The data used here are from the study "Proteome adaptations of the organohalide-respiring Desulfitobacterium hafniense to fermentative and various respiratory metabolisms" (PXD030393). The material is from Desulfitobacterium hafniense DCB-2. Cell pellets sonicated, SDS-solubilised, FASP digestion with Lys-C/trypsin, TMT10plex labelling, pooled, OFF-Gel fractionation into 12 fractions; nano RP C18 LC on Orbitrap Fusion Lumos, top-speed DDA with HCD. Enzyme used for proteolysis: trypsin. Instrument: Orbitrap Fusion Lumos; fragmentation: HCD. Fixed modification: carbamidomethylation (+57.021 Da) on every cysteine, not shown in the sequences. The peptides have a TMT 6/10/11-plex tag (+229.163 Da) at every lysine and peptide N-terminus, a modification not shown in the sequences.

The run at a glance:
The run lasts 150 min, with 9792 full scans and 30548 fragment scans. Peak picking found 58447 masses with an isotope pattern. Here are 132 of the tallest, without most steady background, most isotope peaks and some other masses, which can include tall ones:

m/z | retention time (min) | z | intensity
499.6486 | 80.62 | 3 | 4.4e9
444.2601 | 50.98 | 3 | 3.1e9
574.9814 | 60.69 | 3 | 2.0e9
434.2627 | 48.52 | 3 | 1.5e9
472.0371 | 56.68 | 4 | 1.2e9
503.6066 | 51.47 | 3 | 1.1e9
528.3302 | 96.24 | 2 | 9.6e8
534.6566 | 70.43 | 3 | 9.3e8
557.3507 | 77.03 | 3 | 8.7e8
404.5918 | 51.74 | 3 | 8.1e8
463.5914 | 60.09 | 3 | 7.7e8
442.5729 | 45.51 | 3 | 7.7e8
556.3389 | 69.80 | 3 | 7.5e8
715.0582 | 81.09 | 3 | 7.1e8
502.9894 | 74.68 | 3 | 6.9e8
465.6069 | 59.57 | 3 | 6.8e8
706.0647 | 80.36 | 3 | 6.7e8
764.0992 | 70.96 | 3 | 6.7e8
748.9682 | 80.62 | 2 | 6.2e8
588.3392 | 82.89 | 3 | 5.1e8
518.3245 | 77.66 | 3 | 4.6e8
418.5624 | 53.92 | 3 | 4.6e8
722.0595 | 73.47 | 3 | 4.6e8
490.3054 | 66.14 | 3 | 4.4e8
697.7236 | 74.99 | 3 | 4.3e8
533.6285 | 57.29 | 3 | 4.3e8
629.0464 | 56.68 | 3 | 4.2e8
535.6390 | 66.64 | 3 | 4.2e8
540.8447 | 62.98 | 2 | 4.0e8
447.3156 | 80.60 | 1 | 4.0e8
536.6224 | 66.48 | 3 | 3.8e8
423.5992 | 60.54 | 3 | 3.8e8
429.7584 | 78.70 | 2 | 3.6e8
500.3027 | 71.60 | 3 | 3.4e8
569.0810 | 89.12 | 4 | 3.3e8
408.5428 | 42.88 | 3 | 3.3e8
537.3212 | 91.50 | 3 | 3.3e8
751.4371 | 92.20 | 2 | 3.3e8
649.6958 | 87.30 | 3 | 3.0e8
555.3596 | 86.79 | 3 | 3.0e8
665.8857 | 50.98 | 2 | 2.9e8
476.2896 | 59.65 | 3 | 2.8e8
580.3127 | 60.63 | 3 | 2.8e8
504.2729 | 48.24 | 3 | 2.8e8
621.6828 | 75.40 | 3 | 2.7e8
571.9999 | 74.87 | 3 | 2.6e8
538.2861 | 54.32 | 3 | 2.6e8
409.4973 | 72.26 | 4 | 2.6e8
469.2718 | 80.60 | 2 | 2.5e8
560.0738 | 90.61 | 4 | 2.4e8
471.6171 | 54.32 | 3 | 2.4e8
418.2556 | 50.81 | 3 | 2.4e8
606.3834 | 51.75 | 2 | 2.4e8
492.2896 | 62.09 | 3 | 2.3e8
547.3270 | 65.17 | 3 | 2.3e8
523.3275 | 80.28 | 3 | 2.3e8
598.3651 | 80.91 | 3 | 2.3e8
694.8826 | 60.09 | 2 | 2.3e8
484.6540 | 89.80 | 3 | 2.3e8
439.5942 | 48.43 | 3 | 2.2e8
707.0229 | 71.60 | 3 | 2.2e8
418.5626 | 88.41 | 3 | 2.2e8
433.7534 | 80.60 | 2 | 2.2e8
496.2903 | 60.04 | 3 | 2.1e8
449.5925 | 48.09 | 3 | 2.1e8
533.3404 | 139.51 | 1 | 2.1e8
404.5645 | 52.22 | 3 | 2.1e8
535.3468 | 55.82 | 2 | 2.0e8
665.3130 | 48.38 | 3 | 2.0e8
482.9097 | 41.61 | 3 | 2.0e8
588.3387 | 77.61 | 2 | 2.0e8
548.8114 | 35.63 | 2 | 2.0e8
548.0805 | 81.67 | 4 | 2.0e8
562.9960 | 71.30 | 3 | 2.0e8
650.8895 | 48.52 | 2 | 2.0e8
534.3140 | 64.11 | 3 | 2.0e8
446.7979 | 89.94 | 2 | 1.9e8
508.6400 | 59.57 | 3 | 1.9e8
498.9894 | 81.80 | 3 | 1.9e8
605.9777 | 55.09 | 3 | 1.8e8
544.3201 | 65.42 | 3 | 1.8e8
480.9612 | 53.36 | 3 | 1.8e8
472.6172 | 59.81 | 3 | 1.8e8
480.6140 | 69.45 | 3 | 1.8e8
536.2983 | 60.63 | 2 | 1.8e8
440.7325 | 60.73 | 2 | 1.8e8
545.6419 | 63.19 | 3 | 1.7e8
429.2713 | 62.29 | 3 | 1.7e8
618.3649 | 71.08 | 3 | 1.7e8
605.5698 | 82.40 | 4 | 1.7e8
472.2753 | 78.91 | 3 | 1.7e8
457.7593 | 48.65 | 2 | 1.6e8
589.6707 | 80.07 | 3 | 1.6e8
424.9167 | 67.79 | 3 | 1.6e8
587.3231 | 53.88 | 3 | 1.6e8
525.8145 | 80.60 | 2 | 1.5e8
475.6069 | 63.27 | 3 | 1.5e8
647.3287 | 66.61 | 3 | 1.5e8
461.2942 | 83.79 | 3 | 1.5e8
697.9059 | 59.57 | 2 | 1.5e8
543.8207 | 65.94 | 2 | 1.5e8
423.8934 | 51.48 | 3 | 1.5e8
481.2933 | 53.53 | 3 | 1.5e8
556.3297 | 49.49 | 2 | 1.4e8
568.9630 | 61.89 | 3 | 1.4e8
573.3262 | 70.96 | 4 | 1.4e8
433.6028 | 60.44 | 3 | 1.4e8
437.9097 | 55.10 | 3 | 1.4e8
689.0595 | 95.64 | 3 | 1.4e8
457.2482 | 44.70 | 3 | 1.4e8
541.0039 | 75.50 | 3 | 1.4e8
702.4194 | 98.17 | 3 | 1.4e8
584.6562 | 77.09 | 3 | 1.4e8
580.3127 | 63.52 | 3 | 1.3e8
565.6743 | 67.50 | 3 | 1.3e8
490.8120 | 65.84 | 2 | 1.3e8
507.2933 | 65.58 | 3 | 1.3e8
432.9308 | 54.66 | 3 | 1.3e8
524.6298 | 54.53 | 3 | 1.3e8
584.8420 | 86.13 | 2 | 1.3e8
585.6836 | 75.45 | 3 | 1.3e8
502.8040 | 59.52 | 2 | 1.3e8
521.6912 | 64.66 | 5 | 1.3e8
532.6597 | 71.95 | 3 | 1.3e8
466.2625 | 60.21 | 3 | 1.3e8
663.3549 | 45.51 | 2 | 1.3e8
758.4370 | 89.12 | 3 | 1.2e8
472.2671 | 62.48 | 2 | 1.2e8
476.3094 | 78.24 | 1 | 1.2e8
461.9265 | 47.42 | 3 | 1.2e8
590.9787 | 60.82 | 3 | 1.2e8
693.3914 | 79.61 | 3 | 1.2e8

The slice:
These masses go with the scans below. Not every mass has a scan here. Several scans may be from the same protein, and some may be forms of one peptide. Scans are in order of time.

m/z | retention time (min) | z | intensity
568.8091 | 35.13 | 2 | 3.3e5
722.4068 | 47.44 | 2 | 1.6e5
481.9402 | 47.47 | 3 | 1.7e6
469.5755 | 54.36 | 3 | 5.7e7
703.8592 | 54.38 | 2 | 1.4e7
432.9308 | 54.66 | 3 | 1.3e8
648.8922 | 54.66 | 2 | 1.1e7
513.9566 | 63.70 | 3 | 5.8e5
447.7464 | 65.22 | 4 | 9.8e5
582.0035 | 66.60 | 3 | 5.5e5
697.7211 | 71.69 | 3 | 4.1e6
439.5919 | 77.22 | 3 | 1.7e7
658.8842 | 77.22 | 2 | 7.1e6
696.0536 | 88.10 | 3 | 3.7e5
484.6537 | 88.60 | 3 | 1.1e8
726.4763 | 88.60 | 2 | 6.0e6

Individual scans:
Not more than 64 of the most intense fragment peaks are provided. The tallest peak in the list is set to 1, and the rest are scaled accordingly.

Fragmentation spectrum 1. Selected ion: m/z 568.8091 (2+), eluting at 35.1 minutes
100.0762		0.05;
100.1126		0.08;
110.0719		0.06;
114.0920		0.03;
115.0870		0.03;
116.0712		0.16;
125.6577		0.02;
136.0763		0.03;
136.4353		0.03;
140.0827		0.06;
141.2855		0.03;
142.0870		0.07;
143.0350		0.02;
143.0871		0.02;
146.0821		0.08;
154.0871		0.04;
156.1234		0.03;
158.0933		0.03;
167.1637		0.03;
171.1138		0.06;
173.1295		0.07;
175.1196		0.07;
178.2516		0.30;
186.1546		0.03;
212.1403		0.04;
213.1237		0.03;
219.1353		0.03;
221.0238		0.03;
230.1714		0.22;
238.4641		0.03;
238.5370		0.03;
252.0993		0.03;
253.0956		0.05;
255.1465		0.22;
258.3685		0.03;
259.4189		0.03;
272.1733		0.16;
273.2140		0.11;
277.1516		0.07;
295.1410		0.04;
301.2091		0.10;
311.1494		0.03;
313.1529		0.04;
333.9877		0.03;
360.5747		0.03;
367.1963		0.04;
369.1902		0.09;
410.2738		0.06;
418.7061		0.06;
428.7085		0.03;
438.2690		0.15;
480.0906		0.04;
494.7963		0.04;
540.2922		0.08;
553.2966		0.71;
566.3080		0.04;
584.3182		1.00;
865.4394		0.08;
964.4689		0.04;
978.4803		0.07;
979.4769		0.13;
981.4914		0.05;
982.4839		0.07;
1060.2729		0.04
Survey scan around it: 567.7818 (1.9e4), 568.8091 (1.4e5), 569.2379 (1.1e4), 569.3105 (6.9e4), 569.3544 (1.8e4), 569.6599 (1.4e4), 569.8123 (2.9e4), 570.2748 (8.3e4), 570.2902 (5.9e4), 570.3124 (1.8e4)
Peak annotations: y1 +R = 175.1196 | y2 +P = 272.1733 | y5 +PTN = 584.3182 | y7++ +HD = 418.7061 | b1 +A = 301.2091 | b2 +H = 438.2690 | b3 +D = 553.2966 | b6 +PTN = 865.4394 | y1-NH3 = 158.0933 | y2-NH3 = 255.1465 | y3-NH3 = 369.1902 | y5-H2O = 566.3080 | b5-H2O++ = 367.1963 | a1 = 273.2140 | a2 = 410.2738 | int. HD = 253.0956 | int. PTN-H2O = 295.1410 | int. PTN = 313.1529 | imm H = 110.0719 | cleaved tag = 230.1714
Best candidate: AHDPTNPR
Estimated probability: 0.95
Source protein: D-alanine--D-alanine ligase (ddl, B8FWD5)

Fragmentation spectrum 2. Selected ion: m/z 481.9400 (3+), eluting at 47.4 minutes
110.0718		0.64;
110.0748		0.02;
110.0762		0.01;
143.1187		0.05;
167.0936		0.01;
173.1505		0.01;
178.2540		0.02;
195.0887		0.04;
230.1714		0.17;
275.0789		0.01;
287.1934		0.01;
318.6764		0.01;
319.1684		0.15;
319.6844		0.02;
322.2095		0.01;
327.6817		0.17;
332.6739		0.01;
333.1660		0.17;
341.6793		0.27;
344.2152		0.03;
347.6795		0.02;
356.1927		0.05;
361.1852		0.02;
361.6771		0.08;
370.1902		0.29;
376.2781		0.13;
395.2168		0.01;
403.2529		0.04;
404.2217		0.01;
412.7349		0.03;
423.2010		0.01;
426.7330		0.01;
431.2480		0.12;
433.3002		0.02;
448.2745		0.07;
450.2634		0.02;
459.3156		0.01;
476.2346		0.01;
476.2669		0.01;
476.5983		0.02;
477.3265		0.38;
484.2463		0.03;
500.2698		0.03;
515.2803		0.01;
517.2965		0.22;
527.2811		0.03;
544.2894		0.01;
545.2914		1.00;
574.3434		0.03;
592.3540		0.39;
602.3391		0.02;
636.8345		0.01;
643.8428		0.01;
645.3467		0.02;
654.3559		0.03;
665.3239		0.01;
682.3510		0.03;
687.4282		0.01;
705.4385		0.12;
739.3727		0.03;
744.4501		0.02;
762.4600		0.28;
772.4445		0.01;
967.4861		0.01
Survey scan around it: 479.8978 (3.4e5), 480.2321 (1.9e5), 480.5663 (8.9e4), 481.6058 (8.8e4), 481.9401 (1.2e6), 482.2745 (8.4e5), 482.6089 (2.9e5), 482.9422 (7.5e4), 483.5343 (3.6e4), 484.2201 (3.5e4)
Peak annotations: y1 +K = 376.2781 | y2 +T = 477.3265 | y3 +D = 592.3540 | y4 +I = 705.4385 | y5 +G = 762.4600 | y6++ +H = 450.2634 | b1 +G = 287.1934 | b2 +G = 344.2152 | b3 +S = 431.2480 | b4 +N = 545.2914 | b5 +H = 682.3510 | b5++ = 341.6793 | b6 +G = 739.3727 | b6++ = 370.1902 | b7++ +I = 426.7330 | b8 +D = 967.4861 | b8++ = 484.2463 | y2-H2O = 459.3156 | y3-H2O = 574.3434 | y4-H2O = 687.4282 | y5-H2O = 744.4501 | b4-H2O = 527.2811 | b5-NH3 = 665.3239 | b5-H2O++ = 332.6739 | b5-NH3++ = 333.1660 | b6-H2O++ = 361.1852 | b6-NH3++ = 361.6771 | a3 = 403.2529 | a4 = 517.2965 | a5 = 654.3559 | precursor-NH3+++ = 476.2669 | int. HG-CO = 167.0936 | int. HG = 195.0887 | int. HGID = 423.2010 | imm H = 110.0718 | cleaved tag = 230.1714
Best candidate: GGSNHGIDTK
Estimated probability: 0.99
Source protein: Fumarate reductase/succinate dehydrogenase flavoprotein domain protein (Dhaf_1779, B8FQD5)

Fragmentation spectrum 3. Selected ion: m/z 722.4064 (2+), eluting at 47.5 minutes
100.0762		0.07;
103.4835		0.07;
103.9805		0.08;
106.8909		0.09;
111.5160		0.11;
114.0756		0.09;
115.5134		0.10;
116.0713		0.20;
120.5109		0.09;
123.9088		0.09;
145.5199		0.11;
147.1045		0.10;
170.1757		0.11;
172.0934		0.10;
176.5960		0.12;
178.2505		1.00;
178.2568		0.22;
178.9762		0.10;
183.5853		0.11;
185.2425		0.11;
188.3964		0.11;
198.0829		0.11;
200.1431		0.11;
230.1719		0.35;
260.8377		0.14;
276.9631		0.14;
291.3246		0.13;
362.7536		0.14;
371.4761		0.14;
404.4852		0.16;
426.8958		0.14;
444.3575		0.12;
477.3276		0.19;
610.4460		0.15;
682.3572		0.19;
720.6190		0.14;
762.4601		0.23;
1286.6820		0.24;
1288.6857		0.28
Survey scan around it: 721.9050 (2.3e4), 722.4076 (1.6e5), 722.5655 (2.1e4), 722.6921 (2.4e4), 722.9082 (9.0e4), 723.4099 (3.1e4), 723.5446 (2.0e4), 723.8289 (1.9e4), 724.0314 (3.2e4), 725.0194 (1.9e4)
Same neutral mass as scan 2, in a different charge state and at about the same time. Shared peaks include that scan's b5, y2 and y5.
Peak annotations: y2 +TK = 477.3276 | y5 +GID = 762.4601 | b5 = 682.3572 | cleaved tag = 230.1719
Best candidate: GGSNHGIDTK
Estimated probability: 0.60
Source protein: Fumarate reductase/succinate dehydrogenase flavoprotein domain protein (Dhaf_1779, B8FQD5), if the peptide is right

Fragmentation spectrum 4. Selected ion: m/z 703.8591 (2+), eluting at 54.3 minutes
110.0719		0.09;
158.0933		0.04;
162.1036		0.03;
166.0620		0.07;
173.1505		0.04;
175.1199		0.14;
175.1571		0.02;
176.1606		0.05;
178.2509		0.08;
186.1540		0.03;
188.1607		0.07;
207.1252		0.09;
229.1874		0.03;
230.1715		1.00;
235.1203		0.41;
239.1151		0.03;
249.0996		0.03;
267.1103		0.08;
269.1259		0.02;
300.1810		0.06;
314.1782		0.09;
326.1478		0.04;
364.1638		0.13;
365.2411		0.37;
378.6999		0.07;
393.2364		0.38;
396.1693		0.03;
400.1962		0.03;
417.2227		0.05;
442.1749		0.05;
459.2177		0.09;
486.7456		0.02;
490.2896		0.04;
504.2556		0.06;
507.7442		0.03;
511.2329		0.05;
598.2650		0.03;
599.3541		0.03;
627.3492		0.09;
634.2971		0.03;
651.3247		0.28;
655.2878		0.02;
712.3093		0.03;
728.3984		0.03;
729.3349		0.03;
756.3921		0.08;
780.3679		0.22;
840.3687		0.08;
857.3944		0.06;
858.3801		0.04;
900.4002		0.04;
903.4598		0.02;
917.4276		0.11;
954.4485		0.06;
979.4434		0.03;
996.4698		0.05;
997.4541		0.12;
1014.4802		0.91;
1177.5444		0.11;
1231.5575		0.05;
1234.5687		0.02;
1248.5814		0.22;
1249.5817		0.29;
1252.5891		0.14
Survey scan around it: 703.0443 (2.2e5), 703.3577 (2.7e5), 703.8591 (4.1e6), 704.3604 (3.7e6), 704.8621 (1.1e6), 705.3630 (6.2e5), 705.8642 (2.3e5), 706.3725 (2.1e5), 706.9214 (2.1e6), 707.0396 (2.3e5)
Peak annotations: y1 +R = 175.1199 | y4 +GGQ = 417.2227 | y5 +S = 504.2556 | y6 +F = 651.3247 | y7 +E = 780.3679 | y8 +H = 917.4276 | y8++ = 459.2177 | y9 +P = 1014.4802 | y9++ = 507.7442 | b1 +Y = 393.2364 | b2 +P = 490.2896 | b3 +H = 627.3492 | b4 +E = 756.3921 | b5 +F = 903.4598 | y1-NH3 = 158.0933 | y4-NH3 = 400.1962 | y6-NH3 = 634.2971 | y8-NH3 = 900.4002 | y9-H2O = 996.4698 | y9-NH3 = 997.4541 | b6-H2O++ = 486.7456 | a1 = 365.2411 | a3 = 599.3541 | a4 = 728.3984 | int. PH-CO = 207.1252 | int. PH = 235.1203 | int. HE-CO = 239.1151 | int. HE-H2O = 249.0996 | int. HE = 267.1103 | int. PHE = 364.1638 | int. PHEF = 511.2329 | int. PHEFS = 598.2650 | int. PHEFSG = 655.2878 | imm H = 110.0719 | cleaved tag = 230.1715
Best candidate: YPHEFSGGQR
Estimated probability: 0.99
Source protein: Oligopeptide/dipeptide ABC transporter, ATPase subunit (Dhaf_3017, B8FZX9)

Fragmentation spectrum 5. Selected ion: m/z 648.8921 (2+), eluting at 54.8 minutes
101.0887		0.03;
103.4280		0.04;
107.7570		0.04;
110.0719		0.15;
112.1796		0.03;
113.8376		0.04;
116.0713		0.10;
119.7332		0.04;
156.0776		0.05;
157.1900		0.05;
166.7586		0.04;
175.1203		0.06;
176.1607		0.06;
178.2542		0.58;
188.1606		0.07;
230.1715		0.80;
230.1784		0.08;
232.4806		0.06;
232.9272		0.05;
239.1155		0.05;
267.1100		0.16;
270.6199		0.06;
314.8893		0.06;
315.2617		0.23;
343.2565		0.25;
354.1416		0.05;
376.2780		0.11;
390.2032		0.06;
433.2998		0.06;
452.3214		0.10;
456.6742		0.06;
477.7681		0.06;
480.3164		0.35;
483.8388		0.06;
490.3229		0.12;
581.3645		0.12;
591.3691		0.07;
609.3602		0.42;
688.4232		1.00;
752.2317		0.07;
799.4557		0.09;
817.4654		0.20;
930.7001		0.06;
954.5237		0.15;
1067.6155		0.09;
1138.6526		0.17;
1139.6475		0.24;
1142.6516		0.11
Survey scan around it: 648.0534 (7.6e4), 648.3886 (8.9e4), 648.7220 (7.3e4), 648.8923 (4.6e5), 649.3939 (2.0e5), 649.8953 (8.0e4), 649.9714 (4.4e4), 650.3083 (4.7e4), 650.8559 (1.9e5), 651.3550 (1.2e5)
Peak annotations: y1 +K = 376.2780 | y2 +G = 433.2998 | y3 +G = 490.3229 | y4 +T = 591.3691 | y5 +P = 688.4232 | y6 +E = 817.4654 | y7 +H = 954.5237 | y7++ = 477.7681 | b1 +L = 343.2565 | b2 +H = 480.3164 | b3 +E = 609.3602 | y6-H2O = 799.4557 | a1 = 315.2617 | a2 = 452.3214 | a3 = 581.3645 | int. HE-CO = 239.1155 | int. HE = 267.1100 | imm H = 110.0719 | cleaved tag = 230.1715
Best candidate: LHEPTGGK
Estimated probability: 0.99
Source protein: Oligopeptide/dipeptide ABC transporter, ATPase subunit (Dhaf_3017, B8FZX9)

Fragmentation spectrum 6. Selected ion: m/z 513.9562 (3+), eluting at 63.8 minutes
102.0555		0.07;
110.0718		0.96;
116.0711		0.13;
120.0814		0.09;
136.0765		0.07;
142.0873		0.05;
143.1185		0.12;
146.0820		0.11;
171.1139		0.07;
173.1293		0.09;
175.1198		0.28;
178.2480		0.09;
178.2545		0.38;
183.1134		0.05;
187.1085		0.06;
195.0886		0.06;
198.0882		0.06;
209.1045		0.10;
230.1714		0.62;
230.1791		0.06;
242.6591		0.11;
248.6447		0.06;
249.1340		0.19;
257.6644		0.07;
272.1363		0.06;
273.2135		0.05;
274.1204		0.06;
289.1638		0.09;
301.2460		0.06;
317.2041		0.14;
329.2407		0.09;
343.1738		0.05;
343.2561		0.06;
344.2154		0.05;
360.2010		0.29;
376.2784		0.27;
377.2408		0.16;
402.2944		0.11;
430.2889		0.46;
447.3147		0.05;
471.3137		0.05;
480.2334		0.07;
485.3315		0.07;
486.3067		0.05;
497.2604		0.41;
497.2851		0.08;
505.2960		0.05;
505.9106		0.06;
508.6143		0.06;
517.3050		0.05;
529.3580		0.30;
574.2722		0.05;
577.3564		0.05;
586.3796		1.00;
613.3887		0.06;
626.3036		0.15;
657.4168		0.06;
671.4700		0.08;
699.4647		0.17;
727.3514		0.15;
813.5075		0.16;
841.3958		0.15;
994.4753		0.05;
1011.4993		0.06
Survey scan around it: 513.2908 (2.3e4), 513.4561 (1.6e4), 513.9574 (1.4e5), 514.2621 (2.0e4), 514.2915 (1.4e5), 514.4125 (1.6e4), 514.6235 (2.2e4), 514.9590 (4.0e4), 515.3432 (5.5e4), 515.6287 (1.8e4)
Peak annotations: y1 +R = 175.1198 | y2 +N = 289.1638 | y3 +A = 360.2010 | y4 +H = 497.2604 | y4++ = 249.1340 | y5 +E = 626.3036 | y6 +T = 727.3514 | y7 +N = 841.3958 | y9 +GL = 1011.4993 | b1 +S = 317.2041 | b2 +L = 430.2889 | b3 +V = 529.3580 | b4 +G = 586.3796 | b5 +L = 699.4647 | b6 +N = 813.5075 | y2-NH3 = 272.1363 | y3-NH3 = 343.1738 | y4-NH3 = 480.2334 | y9-NH3 = 994.4753 | a2 = 402.2944 | a5 = 671.4700 | int. GL-CO = 143.1185 | int. GL = 171.1139 | int. HA = 209.1045 | imm E = 102.0555 | imm H = 110.0718 | cleaved tag = 230.1714
Best candidate: SLVGLNTEHANR
Estimated probability: 0.99
Source protein: Oligopeptide/dipeptide ABC transporter, ATPase subunit (Dhaf_3017, B8FZX9)

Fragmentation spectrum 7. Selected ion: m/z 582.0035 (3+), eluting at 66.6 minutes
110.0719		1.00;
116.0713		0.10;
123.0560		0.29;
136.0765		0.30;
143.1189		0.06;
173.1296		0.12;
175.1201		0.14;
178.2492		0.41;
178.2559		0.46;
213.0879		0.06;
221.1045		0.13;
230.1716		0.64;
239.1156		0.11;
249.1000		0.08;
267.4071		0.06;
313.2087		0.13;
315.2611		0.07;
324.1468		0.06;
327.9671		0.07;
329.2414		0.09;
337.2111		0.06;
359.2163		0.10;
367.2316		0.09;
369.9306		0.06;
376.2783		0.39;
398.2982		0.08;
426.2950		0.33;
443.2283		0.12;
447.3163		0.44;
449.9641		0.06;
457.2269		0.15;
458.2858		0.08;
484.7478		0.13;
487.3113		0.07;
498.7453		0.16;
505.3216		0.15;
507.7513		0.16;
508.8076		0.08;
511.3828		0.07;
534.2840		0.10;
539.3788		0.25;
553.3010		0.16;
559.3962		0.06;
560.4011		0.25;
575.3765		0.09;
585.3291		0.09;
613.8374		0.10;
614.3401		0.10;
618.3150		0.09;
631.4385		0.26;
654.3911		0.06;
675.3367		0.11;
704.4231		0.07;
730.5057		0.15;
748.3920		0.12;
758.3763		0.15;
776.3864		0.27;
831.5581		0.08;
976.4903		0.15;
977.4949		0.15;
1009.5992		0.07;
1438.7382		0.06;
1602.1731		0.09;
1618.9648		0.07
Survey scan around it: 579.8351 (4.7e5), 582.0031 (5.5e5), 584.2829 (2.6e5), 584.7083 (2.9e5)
Peak annotations: y1 +K = 376.2783 | y2 +A = 447.3163 | y3 +I = 560.4011 | y4 +A = 631.4385 | y5 +V = 730.5057 | y6 +T = 831.5581 | b1 +E = 359.2163 | b2 +V = 458.2858 | b3 +C = 618.3150 | b4 +G = 675.3367 | b5 +T = 776.3864 | b6++ +H = 457.2269 | b7++ +T = 507.7513 | b5-H2O = 758.3763 | b7-H2O++ = 498.7453 | a5 = 748.3920 | imm H = 110.0719 | cleaved tag = 230.1716
Best candidate: EVCGTHTVAIAK
Estimated probability: 0.99
Source protein: Hydrogenase expression/formation protein HypD (Dhaf_3634, B8FQW4)

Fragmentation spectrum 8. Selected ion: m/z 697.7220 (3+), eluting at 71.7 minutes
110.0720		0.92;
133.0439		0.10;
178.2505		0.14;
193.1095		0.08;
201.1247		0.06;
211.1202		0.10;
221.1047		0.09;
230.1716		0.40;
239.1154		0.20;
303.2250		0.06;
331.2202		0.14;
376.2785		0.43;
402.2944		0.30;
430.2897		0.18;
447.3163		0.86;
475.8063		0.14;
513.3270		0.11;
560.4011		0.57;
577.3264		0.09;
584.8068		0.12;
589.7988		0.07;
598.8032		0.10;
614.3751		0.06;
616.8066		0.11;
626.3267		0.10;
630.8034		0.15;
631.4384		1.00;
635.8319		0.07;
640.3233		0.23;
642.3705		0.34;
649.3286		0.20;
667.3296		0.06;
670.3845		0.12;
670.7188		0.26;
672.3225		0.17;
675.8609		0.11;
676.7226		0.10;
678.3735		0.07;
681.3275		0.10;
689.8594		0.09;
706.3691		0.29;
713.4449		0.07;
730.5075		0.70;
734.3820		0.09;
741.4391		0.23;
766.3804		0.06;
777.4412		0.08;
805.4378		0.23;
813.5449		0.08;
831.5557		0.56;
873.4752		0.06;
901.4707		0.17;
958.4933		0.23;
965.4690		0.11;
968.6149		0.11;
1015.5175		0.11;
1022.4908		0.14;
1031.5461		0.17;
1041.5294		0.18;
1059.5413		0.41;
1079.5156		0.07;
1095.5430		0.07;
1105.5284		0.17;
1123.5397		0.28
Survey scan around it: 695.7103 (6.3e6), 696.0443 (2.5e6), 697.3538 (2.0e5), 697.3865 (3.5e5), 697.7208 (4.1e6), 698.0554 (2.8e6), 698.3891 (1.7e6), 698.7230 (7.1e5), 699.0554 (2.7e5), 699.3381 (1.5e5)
Relative to scan 7, the neutral mass is about 347.16 Da heavier. Shared peaks include scan 7's y1, y2, y3, y4, y5 and y6. Moved by the same mass: scan 7's b1 to 706.3691 (b4 here), b2 to 805.4378 (b5 here), b3 to 965.4690 (b6 here), b4 to 1022.4908 (b7 here), b5 to 1123.5397 (b8 here).
Peak annotations: y1 +K = 376.2785 | y2 +A = 447.3163 | y3 +I = 560.4011 | y4 +A = 631.4384 | y5 +V = 730.5075 | y6 +T = 831.5557 | y7 +H = 968.6149 | b1 +T = 331.2202 | b2 +V = 430.2897 | b3 +M(+15.99) = 577.3264 | b4 +E = 706.3691 | b5 +V = 805.4378 | b6 +C = 965.4690 | b7 +G = 1022.4908 | b8 +T = 1123.5397 | b9++ +H = 630.8034 | b10++ +T = 681.3275 | b12++ +VA = 766.3804 | y6-H2O = 813.5449 | y7-H2O++ = 475.8063 | b3-CH4SO = 513.3270 | b4-CH4SO = 642.3705 | b5-CH4SO = 741.4391 | b6-CH4SO = 901.4707 | b7-CH4SO = 958.4933 | b8-CH4SO = 1059.5413 | b8-H2O = 1105.5284 | b10-H2O++ = 672.3225 | a1 = 303.2250 | a2 = 402.2944 | a4 = 678.3735 | a5 = 777.4412 | a8 = 1095.5430 | int. TV = 201.1247 | int. TH-CO = 211.1202 | int. TH-H2O = 221.1047 | int. TH = 239.1154 | imm H = 110.0720 | imm C(cam) = 133.0439 | cleaved tag = 230.1716
Best candidate: TVM(+15.99)EVCGTHTVAIAK
Estimated probability: 0.99
Source protein: Hydrogenase expression/formation protein HypD (Dhaf_3634, B8FQW4)

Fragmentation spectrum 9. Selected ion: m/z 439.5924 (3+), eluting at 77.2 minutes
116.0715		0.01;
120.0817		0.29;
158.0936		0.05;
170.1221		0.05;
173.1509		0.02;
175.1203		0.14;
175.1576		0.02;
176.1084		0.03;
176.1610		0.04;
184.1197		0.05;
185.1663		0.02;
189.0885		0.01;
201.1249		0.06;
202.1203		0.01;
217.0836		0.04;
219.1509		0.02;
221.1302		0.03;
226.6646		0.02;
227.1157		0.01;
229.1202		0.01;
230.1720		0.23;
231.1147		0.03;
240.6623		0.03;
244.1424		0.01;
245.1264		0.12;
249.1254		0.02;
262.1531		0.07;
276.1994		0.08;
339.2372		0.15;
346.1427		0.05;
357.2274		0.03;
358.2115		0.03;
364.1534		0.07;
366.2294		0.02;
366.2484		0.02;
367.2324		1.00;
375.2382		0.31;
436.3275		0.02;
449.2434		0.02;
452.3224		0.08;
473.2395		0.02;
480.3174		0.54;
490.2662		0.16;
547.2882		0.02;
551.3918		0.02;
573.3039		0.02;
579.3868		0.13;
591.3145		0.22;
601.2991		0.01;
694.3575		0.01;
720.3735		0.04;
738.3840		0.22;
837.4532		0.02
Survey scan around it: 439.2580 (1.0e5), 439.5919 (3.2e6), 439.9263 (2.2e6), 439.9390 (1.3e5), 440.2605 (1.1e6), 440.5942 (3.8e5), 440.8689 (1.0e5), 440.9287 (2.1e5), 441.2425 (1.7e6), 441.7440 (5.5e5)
Peak annotations: y1 +R = 175.1203 | y2 +S = 262.1531 | y3 +I = 375.2382 | y4 +D = 490.2662 | y5 +T = 591.3145 | y6 +F = 738.3840 | y7 +V = 837.4532 | b1 +H = 367.2324 | b1++ = 184.1197 | b2 +L = 480.3174 | b2++ = 240.6623 | b3 +V = 579.3868 | y1-NH3 = 158.0936 | y2-H2O = 244.1424 | y2-NH3 = 245.1264 | y3-H2O = 357.2274 | y3-NH3 = 358.2115 | y4-NH3 = 473.2395 | y5-H2O = 573.3039 | y6-H2O = 720.3735 | a1 = 339.2372 | a2 = 452.3224 | a3 = 551.3918 | int. TD-CO = 189.0885 | int. IS = 201.1249 | int. TD = 217.0836 | int. FT-CO = 221.1302 | int. DI = 229.1202 | int. FT-H2O = 231.1147 | int. FT = 249.1254 | int. FTD-H2O = 346.1427 | int. FTD = 364.1534 | imm F = 120.0817 | cleaved tag = 230.1720
Best candidate: HLVFTDISR
Estimated probability: 0.99
Source protein: 1-(5-phosphoribosyl)-5-[(5-phosphoribosylamino)methylideneamino] imidazole-4-carboxamide isomerase (hisA, B8FP23)

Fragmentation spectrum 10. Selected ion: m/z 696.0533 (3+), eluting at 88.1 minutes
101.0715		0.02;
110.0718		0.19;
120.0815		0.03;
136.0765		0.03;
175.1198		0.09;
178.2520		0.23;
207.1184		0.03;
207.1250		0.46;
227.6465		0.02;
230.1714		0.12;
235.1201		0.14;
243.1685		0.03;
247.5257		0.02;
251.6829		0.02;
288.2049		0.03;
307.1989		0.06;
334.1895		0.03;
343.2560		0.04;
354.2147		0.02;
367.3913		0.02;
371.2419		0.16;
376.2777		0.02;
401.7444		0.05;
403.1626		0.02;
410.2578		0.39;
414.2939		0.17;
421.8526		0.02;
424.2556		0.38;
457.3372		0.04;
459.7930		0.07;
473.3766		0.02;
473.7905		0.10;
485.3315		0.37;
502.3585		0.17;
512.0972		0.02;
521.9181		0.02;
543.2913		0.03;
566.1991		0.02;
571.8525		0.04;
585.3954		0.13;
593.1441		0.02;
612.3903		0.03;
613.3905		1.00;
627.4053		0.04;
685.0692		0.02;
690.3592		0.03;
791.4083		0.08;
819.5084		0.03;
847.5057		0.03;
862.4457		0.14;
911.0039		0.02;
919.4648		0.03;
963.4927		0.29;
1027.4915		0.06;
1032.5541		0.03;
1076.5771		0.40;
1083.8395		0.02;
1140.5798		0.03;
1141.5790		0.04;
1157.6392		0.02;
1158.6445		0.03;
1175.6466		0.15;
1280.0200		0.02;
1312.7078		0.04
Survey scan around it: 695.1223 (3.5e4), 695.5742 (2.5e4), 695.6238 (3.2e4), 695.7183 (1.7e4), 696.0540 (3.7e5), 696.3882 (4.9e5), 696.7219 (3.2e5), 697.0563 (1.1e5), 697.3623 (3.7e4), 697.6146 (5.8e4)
Peak annotations: y1 +R = 175.1198 | y2 +I = 288.2049 | y9 = 1027.4915 | y10 +I = 1140.5798 | b1 +L = 343.2560 | b2 +A = 414.2939 | b3 +A = 485.3315 | b4 +Q = 613.3905 | b6 +PH = 847.5057 | b6++ = 424.2556 | b7++ +V = 473.7905 | y3-CH4SO = 371.2419 | y5-CH4SO = 543.2913 | y6-CH4SO = 690.3592 | y7-CH4SO = 791.4083 | y8-CH4SO = 862.4457 | y9-CH4SO = 963.4927 | y10-CH4SO = 1076.5771 | y11-CH4SO = 1175.6466 | y12-CH4SO = 1312.7078 | b9-H2O++ = 571.8525 | a3 = 457.3372 | a4 = 585.3954 | a6 = 819.5084 | int. PH-CO = 207.1250 | int. PH = 235.1201 | int. PHV = 334.1895 | imm Q = 101.0715 | imm H = 110.0718 | imm F = 120.0815 | cleaved tag = 230.1714 | y10 isotope = 1141.5790
Best candidate: LAAQPHVITATFGDM(+15.99)IR
Estimated probability: 0.99
Source protein: Hydrogenase expression/formation protein HypD (Dhaf_3634, B8FQW4)

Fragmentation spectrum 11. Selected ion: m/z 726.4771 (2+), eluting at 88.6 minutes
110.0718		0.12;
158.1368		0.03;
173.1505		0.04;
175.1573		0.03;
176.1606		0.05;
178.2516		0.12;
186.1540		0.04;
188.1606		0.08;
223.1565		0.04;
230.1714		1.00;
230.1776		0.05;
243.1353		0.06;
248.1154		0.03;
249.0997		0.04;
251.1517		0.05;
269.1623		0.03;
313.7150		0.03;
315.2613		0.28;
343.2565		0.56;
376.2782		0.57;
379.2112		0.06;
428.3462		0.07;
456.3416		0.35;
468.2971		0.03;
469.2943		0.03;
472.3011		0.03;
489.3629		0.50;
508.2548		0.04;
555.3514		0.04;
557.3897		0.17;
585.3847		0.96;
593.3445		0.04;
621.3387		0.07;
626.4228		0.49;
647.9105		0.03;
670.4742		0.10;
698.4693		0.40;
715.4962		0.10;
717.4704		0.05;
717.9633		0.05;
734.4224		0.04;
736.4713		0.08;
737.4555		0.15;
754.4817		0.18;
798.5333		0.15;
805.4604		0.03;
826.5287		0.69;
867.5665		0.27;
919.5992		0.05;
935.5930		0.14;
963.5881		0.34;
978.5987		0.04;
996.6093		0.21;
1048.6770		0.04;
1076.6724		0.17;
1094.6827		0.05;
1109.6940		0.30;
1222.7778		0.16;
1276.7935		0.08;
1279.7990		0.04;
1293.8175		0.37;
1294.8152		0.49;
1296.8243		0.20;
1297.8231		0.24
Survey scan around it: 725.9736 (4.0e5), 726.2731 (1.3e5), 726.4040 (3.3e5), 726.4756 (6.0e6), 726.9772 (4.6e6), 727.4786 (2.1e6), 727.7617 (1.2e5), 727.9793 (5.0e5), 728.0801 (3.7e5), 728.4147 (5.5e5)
Peak annotations: y1 +K = 376.2782 | y2 +L = 489.3629 | y3 +H = 626.4228 | y4 +Q = 754.4817 | y5 +I = 867.5665 | y6 +E = 996.6093 | y7 +L = 1109.6940 | y7++ = 555.3514 | b1 +L = 343.2565 | b2 +L = 456.3416 | b3 +E = 585.3847 | b4 +I = 698.4693 | b5 +Q = 826.5287 | b6 +H = 963.5881 | b7 +L = 1076.6724 | y4-H2O = 736.4713 | y4-NH3 = 737.4555 | y6-H2O = 978.5987 | a1 = 315.2613 | a2 = 428.3462 | a3 = 557.3897 | a4 = 670.4742 | a5 = 798.5333 | a6 = 935.5930 | a7 = 1048.6770 | precursor-H2O++ = 717.4704 | precursor-NH3++ = 717.9633 | int. HL-CO = 223.1565 | int. LE = 243.1353 | int. HL = 251.1517 | int. IQH = 379.2112 | int. EIQH = 508.2548 | imm H = 110.0718 | cleaved tag = 230.1714
Best candidate: LLEIQHLK
Estimated probability: 0.99
Source protein: Oligopeptide/dipeptide ABC transporter, ATPase subunit (Dhaf_3017, B8FZX9)

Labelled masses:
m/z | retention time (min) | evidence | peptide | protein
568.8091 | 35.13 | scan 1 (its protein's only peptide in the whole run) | AHDPTNPR | ddl (rests on one peptide)
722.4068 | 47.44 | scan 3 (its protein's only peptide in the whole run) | GGSNHGIDTK (uncertain) | Fumarate reductase/succinate dehydrogenase flavoprotein domain protein (B8FQD5), if the peptide is right (rests on one peptide)
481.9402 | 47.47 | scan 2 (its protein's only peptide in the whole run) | GGSNHGIDTK | Fumarate reductase/succinate dehydrogenase flavoprotein domain protein (B8FQD5) (rests on one peptide)
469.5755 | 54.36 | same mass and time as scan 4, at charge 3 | YPHEFSGGQR | Oligopeptide/dipeptide ABC transporter, ATPase subunit (B8FZX9)
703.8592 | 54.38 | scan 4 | YPHEFSGGQR | Oligopeptide/dipeptide ABC transporter, ATPase subunit (B8FZX9)
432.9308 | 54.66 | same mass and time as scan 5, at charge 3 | LHEPTGGK | Oligopeptide/dipeptide ABC transporter, ATPase subunit (B8FZX9)
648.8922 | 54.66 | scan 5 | LHEPTGGK | Oligopeptide/dipeptide ABC transporter, ATPase subunit (B8FZX9)
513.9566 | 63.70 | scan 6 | SLVGLNTEHANR | Oligopeptide/dipeptide ABC transporter, ATPase subunit (B8FZX9)
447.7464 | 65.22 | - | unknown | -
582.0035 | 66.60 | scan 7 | EVCGTHTVAIAK | Hydrogenase expression/formation protein HypD (B8FQW4)
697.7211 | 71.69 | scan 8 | TVM(+15.99)EVCGTHTVAIAK | Hydrogenase expression/formation protein HypD (B8FQW4)
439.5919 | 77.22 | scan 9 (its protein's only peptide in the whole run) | HLVFTDISR | hisA (rests on one peptide)
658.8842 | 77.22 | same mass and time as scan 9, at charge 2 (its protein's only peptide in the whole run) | HLVFTDISR | hisA (rests on one peptide)
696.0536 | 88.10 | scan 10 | LAAQPHVITATFGDM(+15.99)IR | Hydrogenase expression/formation protein HypD (B8FQW4)
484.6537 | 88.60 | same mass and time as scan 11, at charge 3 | LLEIQHLK | Oligopeptide/dipeptide ABC transporter, ATPase subunit (B8FZX9)
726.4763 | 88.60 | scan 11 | LLEIQHLK | Oligopeptide/dipeptide ABC transporter, ATPase subunit (B8FZX9)

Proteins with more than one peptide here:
- Scans 4, 5, 6 and 11: 4 peptides of Oligopeptide/dipeptide ABC transporter, ATPase subunit (Dhaf_3017, B8FZX9). These scans cover residues 7-14, 66-73 and 139-160 of its 326 residues.
- Scans 7, 8 and 10: 3 peptides of Hydrogenase expression/formation protein HypD (Dhaf_3634, B8FQW4). These scans cover residues 32-46 and 81-97 of its 367 residues.